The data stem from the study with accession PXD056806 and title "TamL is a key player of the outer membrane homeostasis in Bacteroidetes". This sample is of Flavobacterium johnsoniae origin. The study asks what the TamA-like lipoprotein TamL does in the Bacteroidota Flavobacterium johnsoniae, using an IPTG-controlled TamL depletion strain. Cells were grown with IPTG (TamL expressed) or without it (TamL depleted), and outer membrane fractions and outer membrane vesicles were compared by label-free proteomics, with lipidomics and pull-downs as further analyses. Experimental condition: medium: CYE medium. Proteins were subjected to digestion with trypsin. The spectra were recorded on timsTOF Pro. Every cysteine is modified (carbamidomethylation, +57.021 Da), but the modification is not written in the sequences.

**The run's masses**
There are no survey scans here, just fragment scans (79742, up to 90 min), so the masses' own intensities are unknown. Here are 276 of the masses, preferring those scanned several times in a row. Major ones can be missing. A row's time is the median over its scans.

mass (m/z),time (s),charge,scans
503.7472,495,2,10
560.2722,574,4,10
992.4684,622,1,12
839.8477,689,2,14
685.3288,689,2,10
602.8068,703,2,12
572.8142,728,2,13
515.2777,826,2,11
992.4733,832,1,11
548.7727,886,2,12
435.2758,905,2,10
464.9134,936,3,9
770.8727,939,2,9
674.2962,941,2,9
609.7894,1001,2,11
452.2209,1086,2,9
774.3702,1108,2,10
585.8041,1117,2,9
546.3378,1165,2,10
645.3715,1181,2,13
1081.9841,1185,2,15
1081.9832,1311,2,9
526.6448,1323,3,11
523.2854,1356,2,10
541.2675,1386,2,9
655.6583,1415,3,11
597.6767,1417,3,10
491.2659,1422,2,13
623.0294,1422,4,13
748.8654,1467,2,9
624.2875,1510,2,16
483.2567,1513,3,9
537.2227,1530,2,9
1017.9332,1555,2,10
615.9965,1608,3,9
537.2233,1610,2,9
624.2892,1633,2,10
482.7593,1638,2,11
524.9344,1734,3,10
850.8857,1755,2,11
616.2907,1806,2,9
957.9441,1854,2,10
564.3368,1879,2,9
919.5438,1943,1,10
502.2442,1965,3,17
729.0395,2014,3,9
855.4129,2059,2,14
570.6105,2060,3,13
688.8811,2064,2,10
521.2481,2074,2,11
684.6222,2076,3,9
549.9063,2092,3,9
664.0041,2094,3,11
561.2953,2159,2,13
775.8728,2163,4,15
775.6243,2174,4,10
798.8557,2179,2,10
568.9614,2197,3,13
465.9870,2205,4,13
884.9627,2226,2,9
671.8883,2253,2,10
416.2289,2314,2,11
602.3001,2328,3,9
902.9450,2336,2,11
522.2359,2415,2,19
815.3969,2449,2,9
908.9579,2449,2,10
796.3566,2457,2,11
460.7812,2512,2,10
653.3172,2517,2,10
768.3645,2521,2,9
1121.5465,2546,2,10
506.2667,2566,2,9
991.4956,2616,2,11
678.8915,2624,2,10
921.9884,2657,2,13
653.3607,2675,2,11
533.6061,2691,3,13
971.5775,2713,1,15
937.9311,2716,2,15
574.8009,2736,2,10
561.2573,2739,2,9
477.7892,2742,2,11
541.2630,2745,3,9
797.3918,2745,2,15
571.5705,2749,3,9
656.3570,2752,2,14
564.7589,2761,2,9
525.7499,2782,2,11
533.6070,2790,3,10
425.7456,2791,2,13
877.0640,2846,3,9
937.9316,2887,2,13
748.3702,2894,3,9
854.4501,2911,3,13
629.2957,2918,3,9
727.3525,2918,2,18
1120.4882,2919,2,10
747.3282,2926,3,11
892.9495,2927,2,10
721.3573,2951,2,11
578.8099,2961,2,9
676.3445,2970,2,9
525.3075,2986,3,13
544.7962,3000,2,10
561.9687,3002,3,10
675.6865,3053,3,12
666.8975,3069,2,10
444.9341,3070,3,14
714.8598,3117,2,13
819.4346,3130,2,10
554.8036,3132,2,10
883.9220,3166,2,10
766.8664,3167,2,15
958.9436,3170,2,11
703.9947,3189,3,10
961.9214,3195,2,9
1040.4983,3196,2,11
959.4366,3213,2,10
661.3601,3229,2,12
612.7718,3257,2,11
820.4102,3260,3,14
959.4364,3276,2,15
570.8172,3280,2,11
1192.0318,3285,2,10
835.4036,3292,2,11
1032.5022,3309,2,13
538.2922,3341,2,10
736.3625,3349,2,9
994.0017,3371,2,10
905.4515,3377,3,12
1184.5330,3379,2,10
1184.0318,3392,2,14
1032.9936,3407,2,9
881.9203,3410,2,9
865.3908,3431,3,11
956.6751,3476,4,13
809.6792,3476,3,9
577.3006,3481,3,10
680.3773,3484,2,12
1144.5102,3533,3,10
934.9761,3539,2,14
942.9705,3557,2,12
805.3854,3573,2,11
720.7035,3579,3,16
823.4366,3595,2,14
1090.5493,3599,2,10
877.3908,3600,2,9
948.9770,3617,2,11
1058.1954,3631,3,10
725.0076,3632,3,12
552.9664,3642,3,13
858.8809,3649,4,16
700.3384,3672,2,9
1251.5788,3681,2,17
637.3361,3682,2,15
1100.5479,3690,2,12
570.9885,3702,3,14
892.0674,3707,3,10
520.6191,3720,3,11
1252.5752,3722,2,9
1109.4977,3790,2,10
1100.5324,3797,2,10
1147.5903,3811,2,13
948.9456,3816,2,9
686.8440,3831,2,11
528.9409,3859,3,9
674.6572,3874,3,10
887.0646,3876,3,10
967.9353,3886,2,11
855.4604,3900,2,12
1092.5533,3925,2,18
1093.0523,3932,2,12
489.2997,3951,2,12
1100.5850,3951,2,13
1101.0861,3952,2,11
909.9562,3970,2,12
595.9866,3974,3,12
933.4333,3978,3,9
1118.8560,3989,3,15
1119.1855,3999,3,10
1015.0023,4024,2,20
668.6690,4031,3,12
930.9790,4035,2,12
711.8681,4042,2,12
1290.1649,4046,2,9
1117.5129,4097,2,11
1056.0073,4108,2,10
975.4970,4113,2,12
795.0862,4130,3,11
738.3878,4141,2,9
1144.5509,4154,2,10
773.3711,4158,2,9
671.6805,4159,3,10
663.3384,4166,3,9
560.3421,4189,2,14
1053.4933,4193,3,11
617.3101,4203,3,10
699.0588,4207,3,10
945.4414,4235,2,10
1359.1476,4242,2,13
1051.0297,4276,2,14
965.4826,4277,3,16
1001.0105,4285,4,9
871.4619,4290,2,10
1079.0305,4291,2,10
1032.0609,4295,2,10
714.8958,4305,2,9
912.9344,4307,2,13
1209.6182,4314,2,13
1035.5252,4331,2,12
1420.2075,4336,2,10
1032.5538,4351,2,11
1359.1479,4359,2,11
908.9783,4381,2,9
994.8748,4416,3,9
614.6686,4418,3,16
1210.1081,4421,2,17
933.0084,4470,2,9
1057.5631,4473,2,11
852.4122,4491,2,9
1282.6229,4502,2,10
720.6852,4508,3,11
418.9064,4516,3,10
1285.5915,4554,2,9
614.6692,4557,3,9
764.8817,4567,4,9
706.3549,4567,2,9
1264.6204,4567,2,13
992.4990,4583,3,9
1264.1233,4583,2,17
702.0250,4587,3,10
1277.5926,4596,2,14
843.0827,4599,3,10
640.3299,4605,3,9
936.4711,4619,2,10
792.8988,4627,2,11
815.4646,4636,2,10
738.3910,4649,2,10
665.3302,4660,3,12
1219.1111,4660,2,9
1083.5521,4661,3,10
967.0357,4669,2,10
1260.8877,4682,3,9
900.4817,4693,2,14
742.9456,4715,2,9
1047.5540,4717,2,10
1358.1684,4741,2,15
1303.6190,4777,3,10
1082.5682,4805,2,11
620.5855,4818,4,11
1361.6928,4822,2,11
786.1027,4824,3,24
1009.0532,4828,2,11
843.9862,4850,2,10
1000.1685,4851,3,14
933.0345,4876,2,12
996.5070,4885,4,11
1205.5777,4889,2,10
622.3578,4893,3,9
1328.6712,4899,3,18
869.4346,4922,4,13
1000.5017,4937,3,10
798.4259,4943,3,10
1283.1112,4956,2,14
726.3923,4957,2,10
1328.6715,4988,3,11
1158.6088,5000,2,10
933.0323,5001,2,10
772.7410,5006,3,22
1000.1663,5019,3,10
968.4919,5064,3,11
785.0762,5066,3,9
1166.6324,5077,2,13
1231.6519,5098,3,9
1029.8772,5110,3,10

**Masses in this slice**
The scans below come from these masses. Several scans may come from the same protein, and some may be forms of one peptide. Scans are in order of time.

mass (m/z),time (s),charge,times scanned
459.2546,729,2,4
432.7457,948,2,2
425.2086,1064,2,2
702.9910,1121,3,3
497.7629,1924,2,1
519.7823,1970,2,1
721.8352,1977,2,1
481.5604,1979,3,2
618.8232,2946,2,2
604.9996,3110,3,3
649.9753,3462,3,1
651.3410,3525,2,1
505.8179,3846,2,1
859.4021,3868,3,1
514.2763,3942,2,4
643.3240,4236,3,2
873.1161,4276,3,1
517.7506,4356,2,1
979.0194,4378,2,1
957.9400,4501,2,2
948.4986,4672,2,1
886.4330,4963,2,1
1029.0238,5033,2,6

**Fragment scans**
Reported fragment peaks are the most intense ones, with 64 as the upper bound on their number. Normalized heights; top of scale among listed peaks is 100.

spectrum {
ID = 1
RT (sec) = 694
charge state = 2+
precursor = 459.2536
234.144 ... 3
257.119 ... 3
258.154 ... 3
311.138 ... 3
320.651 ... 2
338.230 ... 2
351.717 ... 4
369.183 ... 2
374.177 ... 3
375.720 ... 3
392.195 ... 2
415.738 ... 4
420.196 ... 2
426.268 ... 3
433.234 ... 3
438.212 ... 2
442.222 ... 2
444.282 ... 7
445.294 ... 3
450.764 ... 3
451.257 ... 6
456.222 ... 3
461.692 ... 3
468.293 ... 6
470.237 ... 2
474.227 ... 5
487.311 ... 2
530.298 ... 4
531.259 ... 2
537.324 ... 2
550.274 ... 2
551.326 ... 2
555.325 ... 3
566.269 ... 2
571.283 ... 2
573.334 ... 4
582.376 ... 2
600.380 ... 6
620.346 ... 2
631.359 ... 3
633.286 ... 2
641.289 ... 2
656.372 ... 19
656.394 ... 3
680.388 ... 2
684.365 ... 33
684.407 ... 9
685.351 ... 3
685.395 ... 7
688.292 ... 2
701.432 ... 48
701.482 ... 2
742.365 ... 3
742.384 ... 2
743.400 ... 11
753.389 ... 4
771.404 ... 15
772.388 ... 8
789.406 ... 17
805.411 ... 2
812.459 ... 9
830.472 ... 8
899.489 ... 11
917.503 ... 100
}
Peptide call: SETRPLSK (0.99)
Ion assignments:
234.14 y2
444.28 y4
600.38 y5
701.43 y6
830.47 y7
415.74 y7 2+
474.23 b4
571.28 b5
684.37 b6
771.40 b7
426.27 y4-H2O
582.38 y5-H2O
684.41 y6-NH3
812.46 y7-H2O
456.22 b4-H2O
753.39 b7-H2O
656.37 a6
743.40 a7
917.50 p
468.29 internal TRPL

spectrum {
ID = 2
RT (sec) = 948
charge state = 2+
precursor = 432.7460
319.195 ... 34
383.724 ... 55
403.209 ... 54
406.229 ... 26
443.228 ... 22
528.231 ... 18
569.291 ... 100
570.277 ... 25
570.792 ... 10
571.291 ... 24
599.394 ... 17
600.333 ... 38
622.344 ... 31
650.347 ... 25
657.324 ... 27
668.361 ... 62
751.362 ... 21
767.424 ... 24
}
Peptide call: VPVYSATK (0.99)
Ion assignments:
319.20 y3
406.23 y4
569.29 y5
668.36 y6
650.35 y6-H2O

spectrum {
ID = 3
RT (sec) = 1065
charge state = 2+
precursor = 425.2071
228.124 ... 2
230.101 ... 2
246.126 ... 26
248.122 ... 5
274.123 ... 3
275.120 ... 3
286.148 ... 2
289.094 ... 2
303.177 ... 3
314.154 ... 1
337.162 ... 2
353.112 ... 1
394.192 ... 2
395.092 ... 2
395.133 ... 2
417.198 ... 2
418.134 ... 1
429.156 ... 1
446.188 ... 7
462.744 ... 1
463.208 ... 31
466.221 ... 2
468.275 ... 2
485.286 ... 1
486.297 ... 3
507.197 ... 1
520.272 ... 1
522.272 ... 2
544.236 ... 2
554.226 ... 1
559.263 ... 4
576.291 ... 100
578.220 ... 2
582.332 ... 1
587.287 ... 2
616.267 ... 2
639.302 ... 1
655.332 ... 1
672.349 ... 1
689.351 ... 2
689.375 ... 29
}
Peptide call: not identified

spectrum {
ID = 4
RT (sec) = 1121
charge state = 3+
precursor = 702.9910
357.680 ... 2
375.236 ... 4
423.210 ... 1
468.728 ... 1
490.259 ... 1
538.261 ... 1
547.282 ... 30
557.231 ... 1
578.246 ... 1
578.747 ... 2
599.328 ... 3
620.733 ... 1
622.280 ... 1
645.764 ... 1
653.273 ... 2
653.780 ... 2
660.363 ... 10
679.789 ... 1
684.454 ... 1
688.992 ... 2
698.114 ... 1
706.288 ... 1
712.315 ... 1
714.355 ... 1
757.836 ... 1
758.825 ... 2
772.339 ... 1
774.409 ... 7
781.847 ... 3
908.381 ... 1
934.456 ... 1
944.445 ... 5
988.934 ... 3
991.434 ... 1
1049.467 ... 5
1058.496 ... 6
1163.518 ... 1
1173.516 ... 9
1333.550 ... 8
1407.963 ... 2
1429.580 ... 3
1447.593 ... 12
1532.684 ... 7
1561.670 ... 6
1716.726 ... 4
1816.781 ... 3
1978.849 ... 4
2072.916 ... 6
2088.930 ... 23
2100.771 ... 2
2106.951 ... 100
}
Peptide call: KYVAHDETNDCNIGDTVR (0.99)
Ion assignments:
375.24 y3
490.26 y4
547.28 y5
660.36 y6
774.41 y7
934.46 y8
1049.47 y9
1163.52 y10
1716.73 y15
1978.85 y17
599.33 b5
714.36 b6
357.68 b6 2+
944.45 b8
1058.50 b9
1173.52 b10
1333.55 b11
1447.59 b12
578.25 b10-H2O 2+
578.75 b10-NH3 2+
1429.58 b12-H2O
772.34 b13-NH3 2+
908.38 b16-H2O 2+
2106.95 p

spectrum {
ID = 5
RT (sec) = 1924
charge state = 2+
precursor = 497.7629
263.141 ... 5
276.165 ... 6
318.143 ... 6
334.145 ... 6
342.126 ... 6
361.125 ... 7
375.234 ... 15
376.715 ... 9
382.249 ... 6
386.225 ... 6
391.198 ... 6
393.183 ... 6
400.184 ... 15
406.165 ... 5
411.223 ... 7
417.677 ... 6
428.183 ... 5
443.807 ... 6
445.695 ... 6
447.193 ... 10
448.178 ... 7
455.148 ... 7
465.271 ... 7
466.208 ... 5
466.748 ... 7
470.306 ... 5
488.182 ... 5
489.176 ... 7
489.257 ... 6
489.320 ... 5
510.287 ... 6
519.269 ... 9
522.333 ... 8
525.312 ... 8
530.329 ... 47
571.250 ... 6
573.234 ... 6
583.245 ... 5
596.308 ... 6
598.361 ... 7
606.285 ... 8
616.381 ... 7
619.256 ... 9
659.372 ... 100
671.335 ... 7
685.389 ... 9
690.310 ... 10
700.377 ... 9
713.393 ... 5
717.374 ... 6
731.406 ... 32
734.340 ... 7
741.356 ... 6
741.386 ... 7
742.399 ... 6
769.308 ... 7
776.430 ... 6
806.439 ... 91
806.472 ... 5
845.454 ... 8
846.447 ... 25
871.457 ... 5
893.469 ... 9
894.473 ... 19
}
Peptide call: TSFEGNVIK (0.98)
Ion assignments:
530.33 y5
659.37 y6
806.44 y7
893.47 y8
318.14 b3-H2O
447.19 b4-H2O
489.26 p-NH3 2+
400.18 internal EGNV

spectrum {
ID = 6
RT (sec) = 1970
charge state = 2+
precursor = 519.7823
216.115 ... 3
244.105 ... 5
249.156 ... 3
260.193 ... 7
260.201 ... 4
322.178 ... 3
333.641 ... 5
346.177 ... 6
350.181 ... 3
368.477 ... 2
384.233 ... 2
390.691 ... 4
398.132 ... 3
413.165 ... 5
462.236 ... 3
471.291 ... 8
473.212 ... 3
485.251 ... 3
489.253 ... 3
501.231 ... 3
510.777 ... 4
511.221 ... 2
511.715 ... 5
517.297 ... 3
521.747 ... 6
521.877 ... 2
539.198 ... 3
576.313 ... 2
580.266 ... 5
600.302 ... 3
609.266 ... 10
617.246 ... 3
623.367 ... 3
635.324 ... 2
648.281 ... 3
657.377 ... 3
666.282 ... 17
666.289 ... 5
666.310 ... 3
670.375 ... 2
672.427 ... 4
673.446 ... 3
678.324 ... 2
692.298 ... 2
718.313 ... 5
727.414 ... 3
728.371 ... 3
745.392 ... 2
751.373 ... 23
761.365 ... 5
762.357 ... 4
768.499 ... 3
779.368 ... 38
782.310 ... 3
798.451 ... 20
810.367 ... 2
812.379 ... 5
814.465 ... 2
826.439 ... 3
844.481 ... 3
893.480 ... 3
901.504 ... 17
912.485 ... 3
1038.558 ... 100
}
Peptide call: HGGDIEGIIK (0.99)
Ion assignments:
260.19 y2
672.43 y6
844.48 y8
901.50 y9
609.27 b6
666.28 b7
333.64 b7 2+
779.37 b8
648.28 b7-H2O
761.37 b8-H2O
751.37 a8
510.78 p-H2O 2+
1038.56 p

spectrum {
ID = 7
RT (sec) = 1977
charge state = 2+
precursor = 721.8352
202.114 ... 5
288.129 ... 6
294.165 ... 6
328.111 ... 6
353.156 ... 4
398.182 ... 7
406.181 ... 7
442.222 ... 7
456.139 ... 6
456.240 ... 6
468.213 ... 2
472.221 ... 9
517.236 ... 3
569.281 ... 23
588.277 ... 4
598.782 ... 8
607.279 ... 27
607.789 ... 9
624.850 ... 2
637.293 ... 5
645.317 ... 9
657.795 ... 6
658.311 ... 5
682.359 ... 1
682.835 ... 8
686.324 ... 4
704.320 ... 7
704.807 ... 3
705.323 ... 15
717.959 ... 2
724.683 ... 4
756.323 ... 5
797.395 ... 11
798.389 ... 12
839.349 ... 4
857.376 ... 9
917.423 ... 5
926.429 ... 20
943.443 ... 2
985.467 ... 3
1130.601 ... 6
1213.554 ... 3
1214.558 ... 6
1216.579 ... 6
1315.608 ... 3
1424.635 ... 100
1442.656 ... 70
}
Peptide call: QTWTEDLQEHR (0.99)
Ion assignments:
569.28 y4
682.36 y5
797.40 y6
926.43 y7
1213.55 y9
607.28 y9 2+
657.80 y10 2+
517.24 b4
294.17 y2-H2O
598.78 y9-NH3 2+
398.18 b3-H2O
857.38 b7-NH3
202.11 a2
1442.66 p

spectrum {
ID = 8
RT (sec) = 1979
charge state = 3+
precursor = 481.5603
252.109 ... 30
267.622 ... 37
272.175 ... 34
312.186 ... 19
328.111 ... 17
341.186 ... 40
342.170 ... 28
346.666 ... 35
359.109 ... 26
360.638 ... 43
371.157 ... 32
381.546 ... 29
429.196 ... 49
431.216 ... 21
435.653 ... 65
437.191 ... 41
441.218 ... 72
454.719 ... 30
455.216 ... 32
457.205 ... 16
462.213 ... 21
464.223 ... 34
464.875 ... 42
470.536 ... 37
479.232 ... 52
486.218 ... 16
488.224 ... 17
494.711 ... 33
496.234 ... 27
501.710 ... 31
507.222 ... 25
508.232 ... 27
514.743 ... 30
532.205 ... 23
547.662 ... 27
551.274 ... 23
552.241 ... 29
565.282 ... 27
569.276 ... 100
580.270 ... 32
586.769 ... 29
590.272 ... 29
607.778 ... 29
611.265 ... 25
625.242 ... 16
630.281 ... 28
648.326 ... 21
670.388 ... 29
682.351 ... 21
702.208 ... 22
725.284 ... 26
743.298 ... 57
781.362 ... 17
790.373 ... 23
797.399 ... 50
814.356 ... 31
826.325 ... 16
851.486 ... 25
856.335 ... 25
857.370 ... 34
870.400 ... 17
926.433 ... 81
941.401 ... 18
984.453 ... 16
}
Same neutral mass as scan 7, in a different charge state and at about the same time. The peaks in common include scan 7's y4, y5, y6 and y7.
Peptide call: QTWTEDLQEHR (0.99)
Ion assignments:
441.22 y3
569.28 y4
682.35 y5
797.40 y6
926.43 y7
551.27 y4-H2O
552.24 y4-NH3
454.72 y7-H2O 2+
743.30 b6-H2O
857.37 b7-NH3
984.45 b8-H2O
486.22 internal EDLQ
532.21 internal WTED

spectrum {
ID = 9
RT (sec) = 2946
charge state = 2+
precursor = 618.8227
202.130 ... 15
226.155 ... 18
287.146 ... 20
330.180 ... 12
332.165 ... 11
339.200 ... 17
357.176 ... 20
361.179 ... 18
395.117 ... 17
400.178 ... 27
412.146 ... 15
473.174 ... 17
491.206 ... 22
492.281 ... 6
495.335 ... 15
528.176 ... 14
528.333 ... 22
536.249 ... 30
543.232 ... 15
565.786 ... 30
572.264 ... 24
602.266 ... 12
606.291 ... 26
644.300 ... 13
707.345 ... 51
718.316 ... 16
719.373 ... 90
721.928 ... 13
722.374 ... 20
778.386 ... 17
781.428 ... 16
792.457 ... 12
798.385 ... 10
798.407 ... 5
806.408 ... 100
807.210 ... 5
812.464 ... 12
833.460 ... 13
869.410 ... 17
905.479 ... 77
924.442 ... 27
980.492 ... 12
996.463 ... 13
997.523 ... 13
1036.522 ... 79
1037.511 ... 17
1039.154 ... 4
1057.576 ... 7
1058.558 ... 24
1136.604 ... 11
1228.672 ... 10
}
Peptide call: TVMVVFNNNAK (0.90)
Ion assignments:
707.35 y6
806.41 y7
905.48 y8
1036.52 y9
332.17 b3

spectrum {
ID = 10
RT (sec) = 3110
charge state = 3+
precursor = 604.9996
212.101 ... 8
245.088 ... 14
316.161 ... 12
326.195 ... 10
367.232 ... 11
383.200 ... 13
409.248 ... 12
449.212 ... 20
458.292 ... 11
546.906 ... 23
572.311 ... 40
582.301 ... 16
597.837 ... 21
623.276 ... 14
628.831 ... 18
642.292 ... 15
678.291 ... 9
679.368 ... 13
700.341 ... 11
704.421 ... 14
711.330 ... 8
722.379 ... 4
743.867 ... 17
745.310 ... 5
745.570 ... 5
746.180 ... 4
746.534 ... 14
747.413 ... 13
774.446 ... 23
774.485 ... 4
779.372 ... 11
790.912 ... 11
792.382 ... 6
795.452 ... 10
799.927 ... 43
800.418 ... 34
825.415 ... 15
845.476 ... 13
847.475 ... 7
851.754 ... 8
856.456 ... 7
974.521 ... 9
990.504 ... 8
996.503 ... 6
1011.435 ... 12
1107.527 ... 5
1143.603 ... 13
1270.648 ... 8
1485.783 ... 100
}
Peptide call: TLIGATNPAEAAEGTIRK (0.90)
Ion assignments:
774.45 y7
845.48 y8
974.52 y9
628.83 y12 2+
679.37 y13 2+
1485.78 y15
799.93 y16 2+
856.46 y17 2+
790.91 y16-H2O 2+
847.48 y17-H2O 2+
367.23 b4-H2O
825.42 b17-NH3 2+

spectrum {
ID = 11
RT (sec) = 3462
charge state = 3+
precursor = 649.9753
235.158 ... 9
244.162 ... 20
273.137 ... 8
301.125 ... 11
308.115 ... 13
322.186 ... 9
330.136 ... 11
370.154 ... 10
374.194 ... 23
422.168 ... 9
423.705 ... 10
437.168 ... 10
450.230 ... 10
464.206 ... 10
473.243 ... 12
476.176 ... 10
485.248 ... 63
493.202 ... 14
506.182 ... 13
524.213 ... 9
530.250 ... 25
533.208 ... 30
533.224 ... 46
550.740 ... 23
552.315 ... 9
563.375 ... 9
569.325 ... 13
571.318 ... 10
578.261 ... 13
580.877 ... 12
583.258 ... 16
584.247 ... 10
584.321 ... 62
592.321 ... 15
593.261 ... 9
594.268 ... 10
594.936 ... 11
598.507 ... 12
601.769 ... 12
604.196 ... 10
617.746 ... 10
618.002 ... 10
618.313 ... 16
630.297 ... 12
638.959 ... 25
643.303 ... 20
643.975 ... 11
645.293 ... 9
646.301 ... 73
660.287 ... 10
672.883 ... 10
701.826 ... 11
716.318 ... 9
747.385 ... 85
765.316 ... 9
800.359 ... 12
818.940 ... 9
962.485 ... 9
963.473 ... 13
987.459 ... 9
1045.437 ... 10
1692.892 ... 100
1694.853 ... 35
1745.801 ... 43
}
Peptide call: MTHYIPENNTYVYFR (0.99)
Ion assignments:
322.19 y2
485.25 y3
584.32 y4
747.39 y5
374.19 y5 2+
962.49 y7
370.15 b3
533.22 b4
646.30 b5
550.74 b9 2+
530.25 y8-NH3 2+
594.27 y9-H2O 2+
643.30 y10-NH3 2+
643.98 p-H2O 3+
493.20 internal NNTY

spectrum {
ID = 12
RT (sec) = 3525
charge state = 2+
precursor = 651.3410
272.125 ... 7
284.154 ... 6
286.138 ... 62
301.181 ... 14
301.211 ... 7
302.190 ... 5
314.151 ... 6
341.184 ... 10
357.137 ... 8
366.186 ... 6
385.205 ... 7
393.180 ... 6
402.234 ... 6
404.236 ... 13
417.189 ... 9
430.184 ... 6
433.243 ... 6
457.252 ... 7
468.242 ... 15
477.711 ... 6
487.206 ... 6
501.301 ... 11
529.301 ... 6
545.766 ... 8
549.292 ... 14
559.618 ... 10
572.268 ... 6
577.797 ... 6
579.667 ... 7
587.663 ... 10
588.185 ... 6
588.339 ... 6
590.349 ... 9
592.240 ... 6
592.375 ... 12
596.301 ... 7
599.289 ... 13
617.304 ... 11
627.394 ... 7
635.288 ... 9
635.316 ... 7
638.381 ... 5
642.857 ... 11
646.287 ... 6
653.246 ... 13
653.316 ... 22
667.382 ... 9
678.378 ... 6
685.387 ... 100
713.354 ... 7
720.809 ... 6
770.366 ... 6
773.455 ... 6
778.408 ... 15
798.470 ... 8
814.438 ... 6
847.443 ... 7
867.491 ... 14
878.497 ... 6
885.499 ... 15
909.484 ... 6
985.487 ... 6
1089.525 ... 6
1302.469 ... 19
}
Peptide call: LGDMSLPSVTPGK (0.99)
Ion assignments:
402.23 y4
501.30 y5
588.34 y6
685.39 y7
798.47 y8
885.50 y9
286.14 b3
385.21 y4-NH3
667.38 y7-H2O
867.49 y9-H2O
599.29 b6-H2O

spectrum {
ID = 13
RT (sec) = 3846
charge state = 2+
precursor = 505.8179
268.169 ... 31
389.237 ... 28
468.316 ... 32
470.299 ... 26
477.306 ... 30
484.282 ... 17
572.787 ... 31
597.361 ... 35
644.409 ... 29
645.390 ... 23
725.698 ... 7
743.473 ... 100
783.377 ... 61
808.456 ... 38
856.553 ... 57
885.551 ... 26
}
Peptide call: GPIVAAILEK (0.99)
Ion assignments:
389.24 y3
644.41 y6
743.47 y7
856.55 y8
477.31 y9 2+
268.17 b3

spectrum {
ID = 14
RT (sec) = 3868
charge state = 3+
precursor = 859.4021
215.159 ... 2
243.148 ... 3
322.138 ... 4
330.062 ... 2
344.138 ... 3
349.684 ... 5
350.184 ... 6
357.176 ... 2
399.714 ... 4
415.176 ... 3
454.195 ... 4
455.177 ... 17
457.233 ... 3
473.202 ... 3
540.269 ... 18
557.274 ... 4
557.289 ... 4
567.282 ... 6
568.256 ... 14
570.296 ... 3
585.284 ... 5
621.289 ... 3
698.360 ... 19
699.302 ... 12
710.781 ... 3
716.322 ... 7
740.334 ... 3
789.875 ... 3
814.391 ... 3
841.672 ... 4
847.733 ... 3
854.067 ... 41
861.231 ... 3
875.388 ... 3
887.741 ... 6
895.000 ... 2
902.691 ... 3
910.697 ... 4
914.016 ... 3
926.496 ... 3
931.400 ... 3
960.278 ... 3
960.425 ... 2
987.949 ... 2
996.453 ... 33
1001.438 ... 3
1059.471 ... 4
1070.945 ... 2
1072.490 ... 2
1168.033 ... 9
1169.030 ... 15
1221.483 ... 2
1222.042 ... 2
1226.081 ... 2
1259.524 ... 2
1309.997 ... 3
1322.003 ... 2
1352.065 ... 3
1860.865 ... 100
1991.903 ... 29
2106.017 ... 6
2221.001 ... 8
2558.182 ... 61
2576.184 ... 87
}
Peptide call: QLDDIMPANVNTEMSNHYNITR (0.90)
Ion assignments:
740.33 y12 2+
789.88 y13 2+
1860.87 y16
1991.90 y17
996.45 y17 2+
1168.03 y20 2+
357.18 b3
585.28 b5
716.32 b6
243.15 y4-H2O 2+
987.95 y17-NH3 2+
454.20 b4-H2O
455.18 b4-NH3
567.28 b5-H2O
568.26 b5-NH3
699.30 b6-NH3
557.29 a5
2576.18 p

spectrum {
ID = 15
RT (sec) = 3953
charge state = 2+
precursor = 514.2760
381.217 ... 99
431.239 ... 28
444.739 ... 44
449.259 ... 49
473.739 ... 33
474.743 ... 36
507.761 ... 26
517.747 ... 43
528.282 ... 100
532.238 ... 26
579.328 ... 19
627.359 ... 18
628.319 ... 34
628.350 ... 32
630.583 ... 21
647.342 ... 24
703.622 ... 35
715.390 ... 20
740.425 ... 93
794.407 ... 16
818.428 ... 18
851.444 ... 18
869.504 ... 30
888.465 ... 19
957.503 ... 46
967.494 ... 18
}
Peptide call: ASELVFSFK (0.99)
Ion assignments:
381.22 y3
528.28 y4
627.36 y5
740.43 y6
647.34 b6

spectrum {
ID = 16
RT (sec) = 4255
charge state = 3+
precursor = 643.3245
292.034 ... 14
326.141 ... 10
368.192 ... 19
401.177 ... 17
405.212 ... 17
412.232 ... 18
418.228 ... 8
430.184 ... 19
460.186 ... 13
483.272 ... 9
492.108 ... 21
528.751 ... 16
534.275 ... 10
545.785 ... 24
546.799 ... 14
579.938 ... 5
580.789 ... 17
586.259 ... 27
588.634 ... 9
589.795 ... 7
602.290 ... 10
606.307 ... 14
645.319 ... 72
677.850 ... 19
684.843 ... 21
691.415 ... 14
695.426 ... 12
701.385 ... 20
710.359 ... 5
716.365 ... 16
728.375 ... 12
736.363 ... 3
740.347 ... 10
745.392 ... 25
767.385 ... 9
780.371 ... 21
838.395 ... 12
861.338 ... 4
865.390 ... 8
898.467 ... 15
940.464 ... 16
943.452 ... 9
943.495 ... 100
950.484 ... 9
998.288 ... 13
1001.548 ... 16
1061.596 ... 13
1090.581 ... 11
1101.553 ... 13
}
Peptide call: FGVSQTFAFPTVYAHQK (0.90)
Ion assignments:
412.23 y3
483.27 y4
745.39 y6
943.50 y8
1090.58 y9
545.79 y9 2+
767.39 b7
838.40 b8
728.38 y6-NH3
602.29 b6-H2O

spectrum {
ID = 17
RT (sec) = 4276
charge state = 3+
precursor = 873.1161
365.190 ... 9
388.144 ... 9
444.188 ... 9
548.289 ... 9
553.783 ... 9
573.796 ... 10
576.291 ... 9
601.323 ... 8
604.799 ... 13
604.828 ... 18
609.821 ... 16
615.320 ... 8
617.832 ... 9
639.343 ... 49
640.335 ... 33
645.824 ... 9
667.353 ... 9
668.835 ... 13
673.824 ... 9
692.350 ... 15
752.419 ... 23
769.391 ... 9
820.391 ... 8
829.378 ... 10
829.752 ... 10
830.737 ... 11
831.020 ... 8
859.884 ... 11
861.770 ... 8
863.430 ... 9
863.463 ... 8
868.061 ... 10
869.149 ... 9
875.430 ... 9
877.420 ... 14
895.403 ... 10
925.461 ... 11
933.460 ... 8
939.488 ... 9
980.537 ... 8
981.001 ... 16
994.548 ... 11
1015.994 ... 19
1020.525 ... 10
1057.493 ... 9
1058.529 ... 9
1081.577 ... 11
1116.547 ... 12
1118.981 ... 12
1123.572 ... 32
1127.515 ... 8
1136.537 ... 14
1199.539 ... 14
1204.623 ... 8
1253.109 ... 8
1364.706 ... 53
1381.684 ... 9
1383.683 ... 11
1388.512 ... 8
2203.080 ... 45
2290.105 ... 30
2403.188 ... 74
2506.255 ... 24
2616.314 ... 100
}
Peptide call: ITLSSYKENSLQGDSELISLYEK (0.99)
Ion assignments:
752.42 y6
994.55 y8
1081.58 y9
1381.68 y12
1058.53 y18 2+
2203.08 y19
2290.11 y20
2403.19 y21
1123.57 b10
1364.71 b12
933.46 b17 2+
609.82 b11-H2O 2+
981.00 b18-H2O 2+
388.14 internal QGDS

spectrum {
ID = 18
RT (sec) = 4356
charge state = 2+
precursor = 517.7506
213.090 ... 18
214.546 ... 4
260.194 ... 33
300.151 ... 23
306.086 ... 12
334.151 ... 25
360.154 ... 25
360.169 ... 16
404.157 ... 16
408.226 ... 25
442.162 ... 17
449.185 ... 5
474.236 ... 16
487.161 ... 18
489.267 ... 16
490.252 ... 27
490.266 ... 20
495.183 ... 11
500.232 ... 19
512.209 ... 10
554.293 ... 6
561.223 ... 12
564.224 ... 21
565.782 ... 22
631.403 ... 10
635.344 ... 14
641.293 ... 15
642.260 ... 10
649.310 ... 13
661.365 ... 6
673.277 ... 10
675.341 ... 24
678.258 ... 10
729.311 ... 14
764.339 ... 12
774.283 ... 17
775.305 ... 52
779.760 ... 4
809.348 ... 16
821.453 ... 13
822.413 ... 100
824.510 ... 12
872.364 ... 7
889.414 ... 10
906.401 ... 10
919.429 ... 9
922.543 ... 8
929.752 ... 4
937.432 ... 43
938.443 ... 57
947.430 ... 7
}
Peptide call: PDFWNDLK (0.99)
Ion assignments:
260.19 y2
489.27 y4
675.34 y5
822.41 y6
937.43 y7
213.09 b2
360.15 b3
775.31 b6
919.43 y7-H2O
642.26 b5-H2O

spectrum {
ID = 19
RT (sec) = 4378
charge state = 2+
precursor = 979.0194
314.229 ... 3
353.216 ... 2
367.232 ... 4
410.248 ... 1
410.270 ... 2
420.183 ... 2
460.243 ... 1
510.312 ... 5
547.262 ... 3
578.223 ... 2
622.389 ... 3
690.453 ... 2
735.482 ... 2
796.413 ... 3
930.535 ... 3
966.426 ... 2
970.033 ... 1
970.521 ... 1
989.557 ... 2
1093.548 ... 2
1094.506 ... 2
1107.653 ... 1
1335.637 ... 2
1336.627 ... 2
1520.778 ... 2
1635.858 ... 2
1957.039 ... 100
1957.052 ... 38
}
Peptide call: GPIVAAILEKDNAVEDFR (0.90)
Ion assignments:
1093.55 y9
547.26 y9 2+
1335.64 y11
367.23 b4
622.39 b7
735.48 b8
1107.65 b11
1635.86 b16
420.18 y3-NH3
970.03 p-H2O 2+
970.52 p-NH3 2+
1957.04 p

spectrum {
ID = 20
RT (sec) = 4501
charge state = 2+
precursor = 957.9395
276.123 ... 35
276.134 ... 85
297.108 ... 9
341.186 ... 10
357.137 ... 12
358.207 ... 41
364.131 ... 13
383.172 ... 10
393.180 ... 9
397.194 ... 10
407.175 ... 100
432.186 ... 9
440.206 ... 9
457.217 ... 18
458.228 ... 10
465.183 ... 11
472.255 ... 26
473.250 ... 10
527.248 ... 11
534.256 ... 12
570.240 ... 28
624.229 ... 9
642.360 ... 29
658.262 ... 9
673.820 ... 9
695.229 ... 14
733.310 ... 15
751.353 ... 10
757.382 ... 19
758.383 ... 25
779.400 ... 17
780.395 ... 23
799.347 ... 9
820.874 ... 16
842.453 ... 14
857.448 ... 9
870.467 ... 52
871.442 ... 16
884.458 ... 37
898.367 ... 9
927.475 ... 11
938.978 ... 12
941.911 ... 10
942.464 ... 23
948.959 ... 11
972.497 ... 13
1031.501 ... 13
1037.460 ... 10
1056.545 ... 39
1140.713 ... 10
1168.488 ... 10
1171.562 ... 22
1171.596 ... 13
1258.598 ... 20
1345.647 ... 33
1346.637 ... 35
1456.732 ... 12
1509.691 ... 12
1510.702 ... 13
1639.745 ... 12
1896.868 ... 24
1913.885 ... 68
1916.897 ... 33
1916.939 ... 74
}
Peptide call: FQMYSSDWIDGLNPNK (0.99)
Ion assignments:
358.21 y3
472.26 y4
642.36 y6
757.38 y7
870.47 y8
1056.55 y9
1171.56 y10
1258.60 y11
1345.65 y12
1639.75 y14
276.13 b2
407.18 b3
570.24 b4
341.19 y3-NH3

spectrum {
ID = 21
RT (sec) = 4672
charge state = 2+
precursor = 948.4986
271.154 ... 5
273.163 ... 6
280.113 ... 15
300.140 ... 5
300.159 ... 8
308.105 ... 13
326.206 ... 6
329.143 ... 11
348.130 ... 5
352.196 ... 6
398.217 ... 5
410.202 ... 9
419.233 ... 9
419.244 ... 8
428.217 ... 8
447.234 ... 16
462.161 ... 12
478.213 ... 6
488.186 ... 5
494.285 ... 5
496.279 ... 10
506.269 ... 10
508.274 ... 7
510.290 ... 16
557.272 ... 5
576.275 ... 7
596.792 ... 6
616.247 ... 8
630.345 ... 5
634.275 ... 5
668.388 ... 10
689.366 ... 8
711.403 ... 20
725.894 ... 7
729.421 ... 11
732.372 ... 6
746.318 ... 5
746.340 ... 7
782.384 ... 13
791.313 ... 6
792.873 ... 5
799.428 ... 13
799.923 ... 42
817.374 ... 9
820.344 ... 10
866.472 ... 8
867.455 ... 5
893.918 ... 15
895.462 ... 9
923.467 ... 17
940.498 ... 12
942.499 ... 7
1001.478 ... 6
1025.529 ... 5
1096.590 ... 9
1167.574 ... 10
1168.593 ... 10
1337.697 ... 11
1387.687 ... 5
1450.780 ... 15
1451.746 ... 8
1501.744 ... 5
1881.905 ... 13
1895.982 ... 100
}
Peptide call: GTSTVIGLGSQLEFSPFR (0.90)
Ion assignments:
419.24 y3
506.27 y4
782.38 y6
895.46 y7
1167.57 y10
1337.70 y12
1450.78 y13
725.89 y13 2+
729.42 b8
329.14 b4-H2O
428.22 b5-H2O
711.40 b8-H2O

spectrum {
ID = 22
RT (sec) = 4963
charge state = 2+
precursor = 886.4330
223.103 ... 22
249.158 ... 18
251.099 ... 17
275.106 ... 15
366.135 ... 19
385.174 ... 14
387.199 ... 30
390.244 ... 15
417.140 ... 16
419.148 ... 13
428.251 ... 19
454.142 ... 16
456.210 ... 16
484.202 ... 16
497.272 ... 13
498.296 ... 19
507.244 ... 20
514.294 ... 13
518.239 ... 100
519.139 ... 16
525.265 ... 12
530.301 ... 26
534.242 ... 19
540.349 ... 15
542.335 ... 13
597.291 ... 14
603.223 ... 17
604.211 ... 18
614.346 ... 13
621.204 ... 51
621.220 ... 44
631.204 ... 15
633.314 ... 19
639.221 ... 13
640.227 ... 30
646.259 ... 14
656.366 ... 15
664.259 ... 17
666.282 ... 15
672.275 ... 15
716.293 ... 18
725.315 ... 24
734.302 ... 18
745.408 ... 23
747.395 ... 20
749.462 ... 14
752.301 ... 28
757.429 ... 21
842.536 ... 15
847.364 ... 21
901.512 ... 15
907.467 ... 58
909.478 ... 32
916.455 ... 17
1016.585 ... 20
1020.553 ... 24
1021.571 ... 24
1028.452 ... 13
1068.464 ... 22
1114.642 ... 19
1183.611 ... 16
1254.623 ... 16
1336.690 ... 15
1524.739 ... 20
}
Peptide call: SYDASDLIYLIMPDR (0.99)
Ion assignments:
387.20 y3
518.24 y4
907.47 y7
1020.55 y8
251.10 b2
366.14 b3
639.22 b6
752.30 b7
1028.45 b9
1254.62 b11
621.22 b6-H2O
734.30 b7-H2O

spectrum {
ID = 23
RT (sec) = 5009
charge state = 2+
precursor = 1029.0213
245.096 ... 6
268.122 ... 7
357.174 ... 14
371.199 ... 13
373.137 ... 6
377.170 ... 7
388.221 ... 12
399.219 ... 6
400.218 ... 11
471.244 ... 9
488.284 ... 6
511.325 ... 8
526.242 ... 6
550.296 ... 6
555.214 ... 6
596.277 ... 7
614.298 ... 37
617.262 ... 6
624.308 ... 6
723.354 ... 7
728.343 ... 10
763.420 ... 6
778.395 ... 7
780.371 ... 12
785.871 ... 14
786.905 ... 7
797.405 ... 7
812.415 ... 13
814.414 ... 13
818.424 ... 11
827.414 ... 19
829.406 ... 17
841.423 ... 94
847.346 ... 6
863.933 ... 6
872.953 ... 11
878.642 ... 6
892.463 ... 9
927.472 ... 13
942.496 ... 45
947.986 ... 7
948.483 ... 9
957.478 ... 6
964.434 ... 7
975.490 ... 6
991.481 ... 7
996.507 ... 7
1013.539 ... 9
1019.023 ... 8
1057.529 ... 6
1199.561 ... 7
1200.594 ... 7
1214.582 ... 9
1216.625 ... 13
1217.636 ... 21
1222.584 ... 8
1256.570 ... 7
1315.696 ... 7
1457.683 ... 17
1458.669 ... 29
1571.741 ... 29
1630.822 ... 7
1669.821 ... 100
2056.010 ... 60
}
Peptide call: GVAEAWNLPFNEELVLANA (0.45); else GVAEAWNLPFNEEIVLANA (0.45)
I/L variants: identical fragment masses.
Ion assignments (best match):
388.22 y4
1216.63 y11
357.17 b4
614.30 b6
728.34 b7
841.42 b8
1199.56 b11
1457.68 b13
1669.82 b15
371.20 y4-NH3
596.28 b6-H2O
373.14 internal NEE
471.24 internal EELV
617.26 internal PFNEE

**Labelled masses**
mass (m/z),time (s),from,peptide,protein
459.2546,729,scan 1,SETRPLSK,rpsQ
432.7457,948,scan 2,VPVYSATK,Short-chain dehydrogenase/reductase SDR (A5FBX8)
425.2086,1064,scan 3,unknown,-
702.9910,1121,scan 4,KYVAHDETNDCNIGDTVR,rpsQ
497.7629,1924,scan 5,TSFEGNVIK,aroA
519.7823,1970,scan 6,HGGDIEGIIK,Candidate alpha glycosidase Glycoside hydrolase family 13 (A5FK36)
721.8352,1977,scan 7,QTWTEDLQEHR,TonB-dependent siderophore receptor (A5FEM7)
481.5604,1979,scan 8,QTWTEDLQEHR,TonB-dependent siderophore receptor (A5FEM7)
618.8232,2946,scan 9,TVMVVFNNNAK,Candidate alpha glycosidase Glycoside hydrolase family 13 (A5FK36)
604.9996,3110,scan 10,TLIGATNPAEAAEGTIRK,ndk
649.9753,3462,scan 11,MTHYIPENNTYVYFR,Candidate alpha glycosidase Glycoside hydrolase family 13 (A5FK36)
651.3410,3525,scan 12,LGDMSLPSVTPGK,Glutamate dehydrogenase (A0A1M5S2S7)
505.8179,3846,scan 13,GPIVAAILEK,ndk
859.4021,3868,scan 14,QLDDIMPANVNTEMSNHYNITR,Alanine dehydrogenase (A0A1J7CWB6)
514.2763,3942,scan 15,ASELVFSFK,Candidate alpha glycosidase Glycoside hydrolase family 13 (A5FK36)
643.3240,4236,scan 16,FGVSQTFAFPTVYAHQK,"Heavy metal efflux pump, CzcA family (A5FCY3)"
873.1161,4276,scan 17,ITLSSYKENSLQGDSELISLYEK,aroA
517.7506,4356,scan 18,PDFWNDLK,aroA
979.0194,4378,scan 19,GPIVAAILEKDNAVEDFR,ndk
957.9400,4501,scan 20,FQMYSSDWIDGLNPNK,Glutamate dehydrogenase (A0A1M5S2S7)
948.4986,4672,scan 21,GTSTVIGLGSQLEFSPFR,Glutamate dehydrogenase (A0A1M5S2S7)
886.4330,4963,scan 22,SYDASDLIYLIMPDR,Candidate alpha glycosidase Glycoside hydrolase family 13 (A5FK36)
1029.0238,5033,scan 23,GVAEAWNLPFNEELVLANA (I or L uncertain),Alanine dehydrogenase (A0A1J7CWB6)

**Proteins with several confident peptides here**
- Scans 1 and 4: 2 peptides of Small ribosomal subunit protein uS17 (rpsQ, A0A1M5L8M4). These scans cover residues 46-63 and 65-72 of its 86 residues.
- Scans 5, 17 and 18: 3 peptides of 3-phosphoshikimate 1-carboxyvinyltransferase (aroA, A0A1M5T8M1). These scans cover residues 192-200, 236-258 and 393-400 of its 409 residues.
- Scans 6, 9, 11, 15 and 22: 5 peptides of Candidate alpha glycosidase Glycoside hydrolase family 13 (Fjoh_1399, A5FK36). These scans cover residues 89-97, 122-136, 163-172, 543-557 and 563-573 of its 620 residues.
- Scans 10, 13 and 19: 3 peptides of Nucleoside diphosphate kinase (ndk, A5F9Z6). These scans cover residues 70-105 of its 139 residues.
- Scans 12, 20 and 21: 3 peptides of Glutamate dehydrogenase (SAMN05444388_109105, A0A1M5S2S7). These scans cover residues 118-135, 168-180 and 224-239 of its 264 residues.
- Scans 14 and 23: 2 peptides of Alanine dehydrogenase (BKM63_01455, A0A1J7CWB6). These scans cover residues 206-227 and 354-372 of its 372 residues.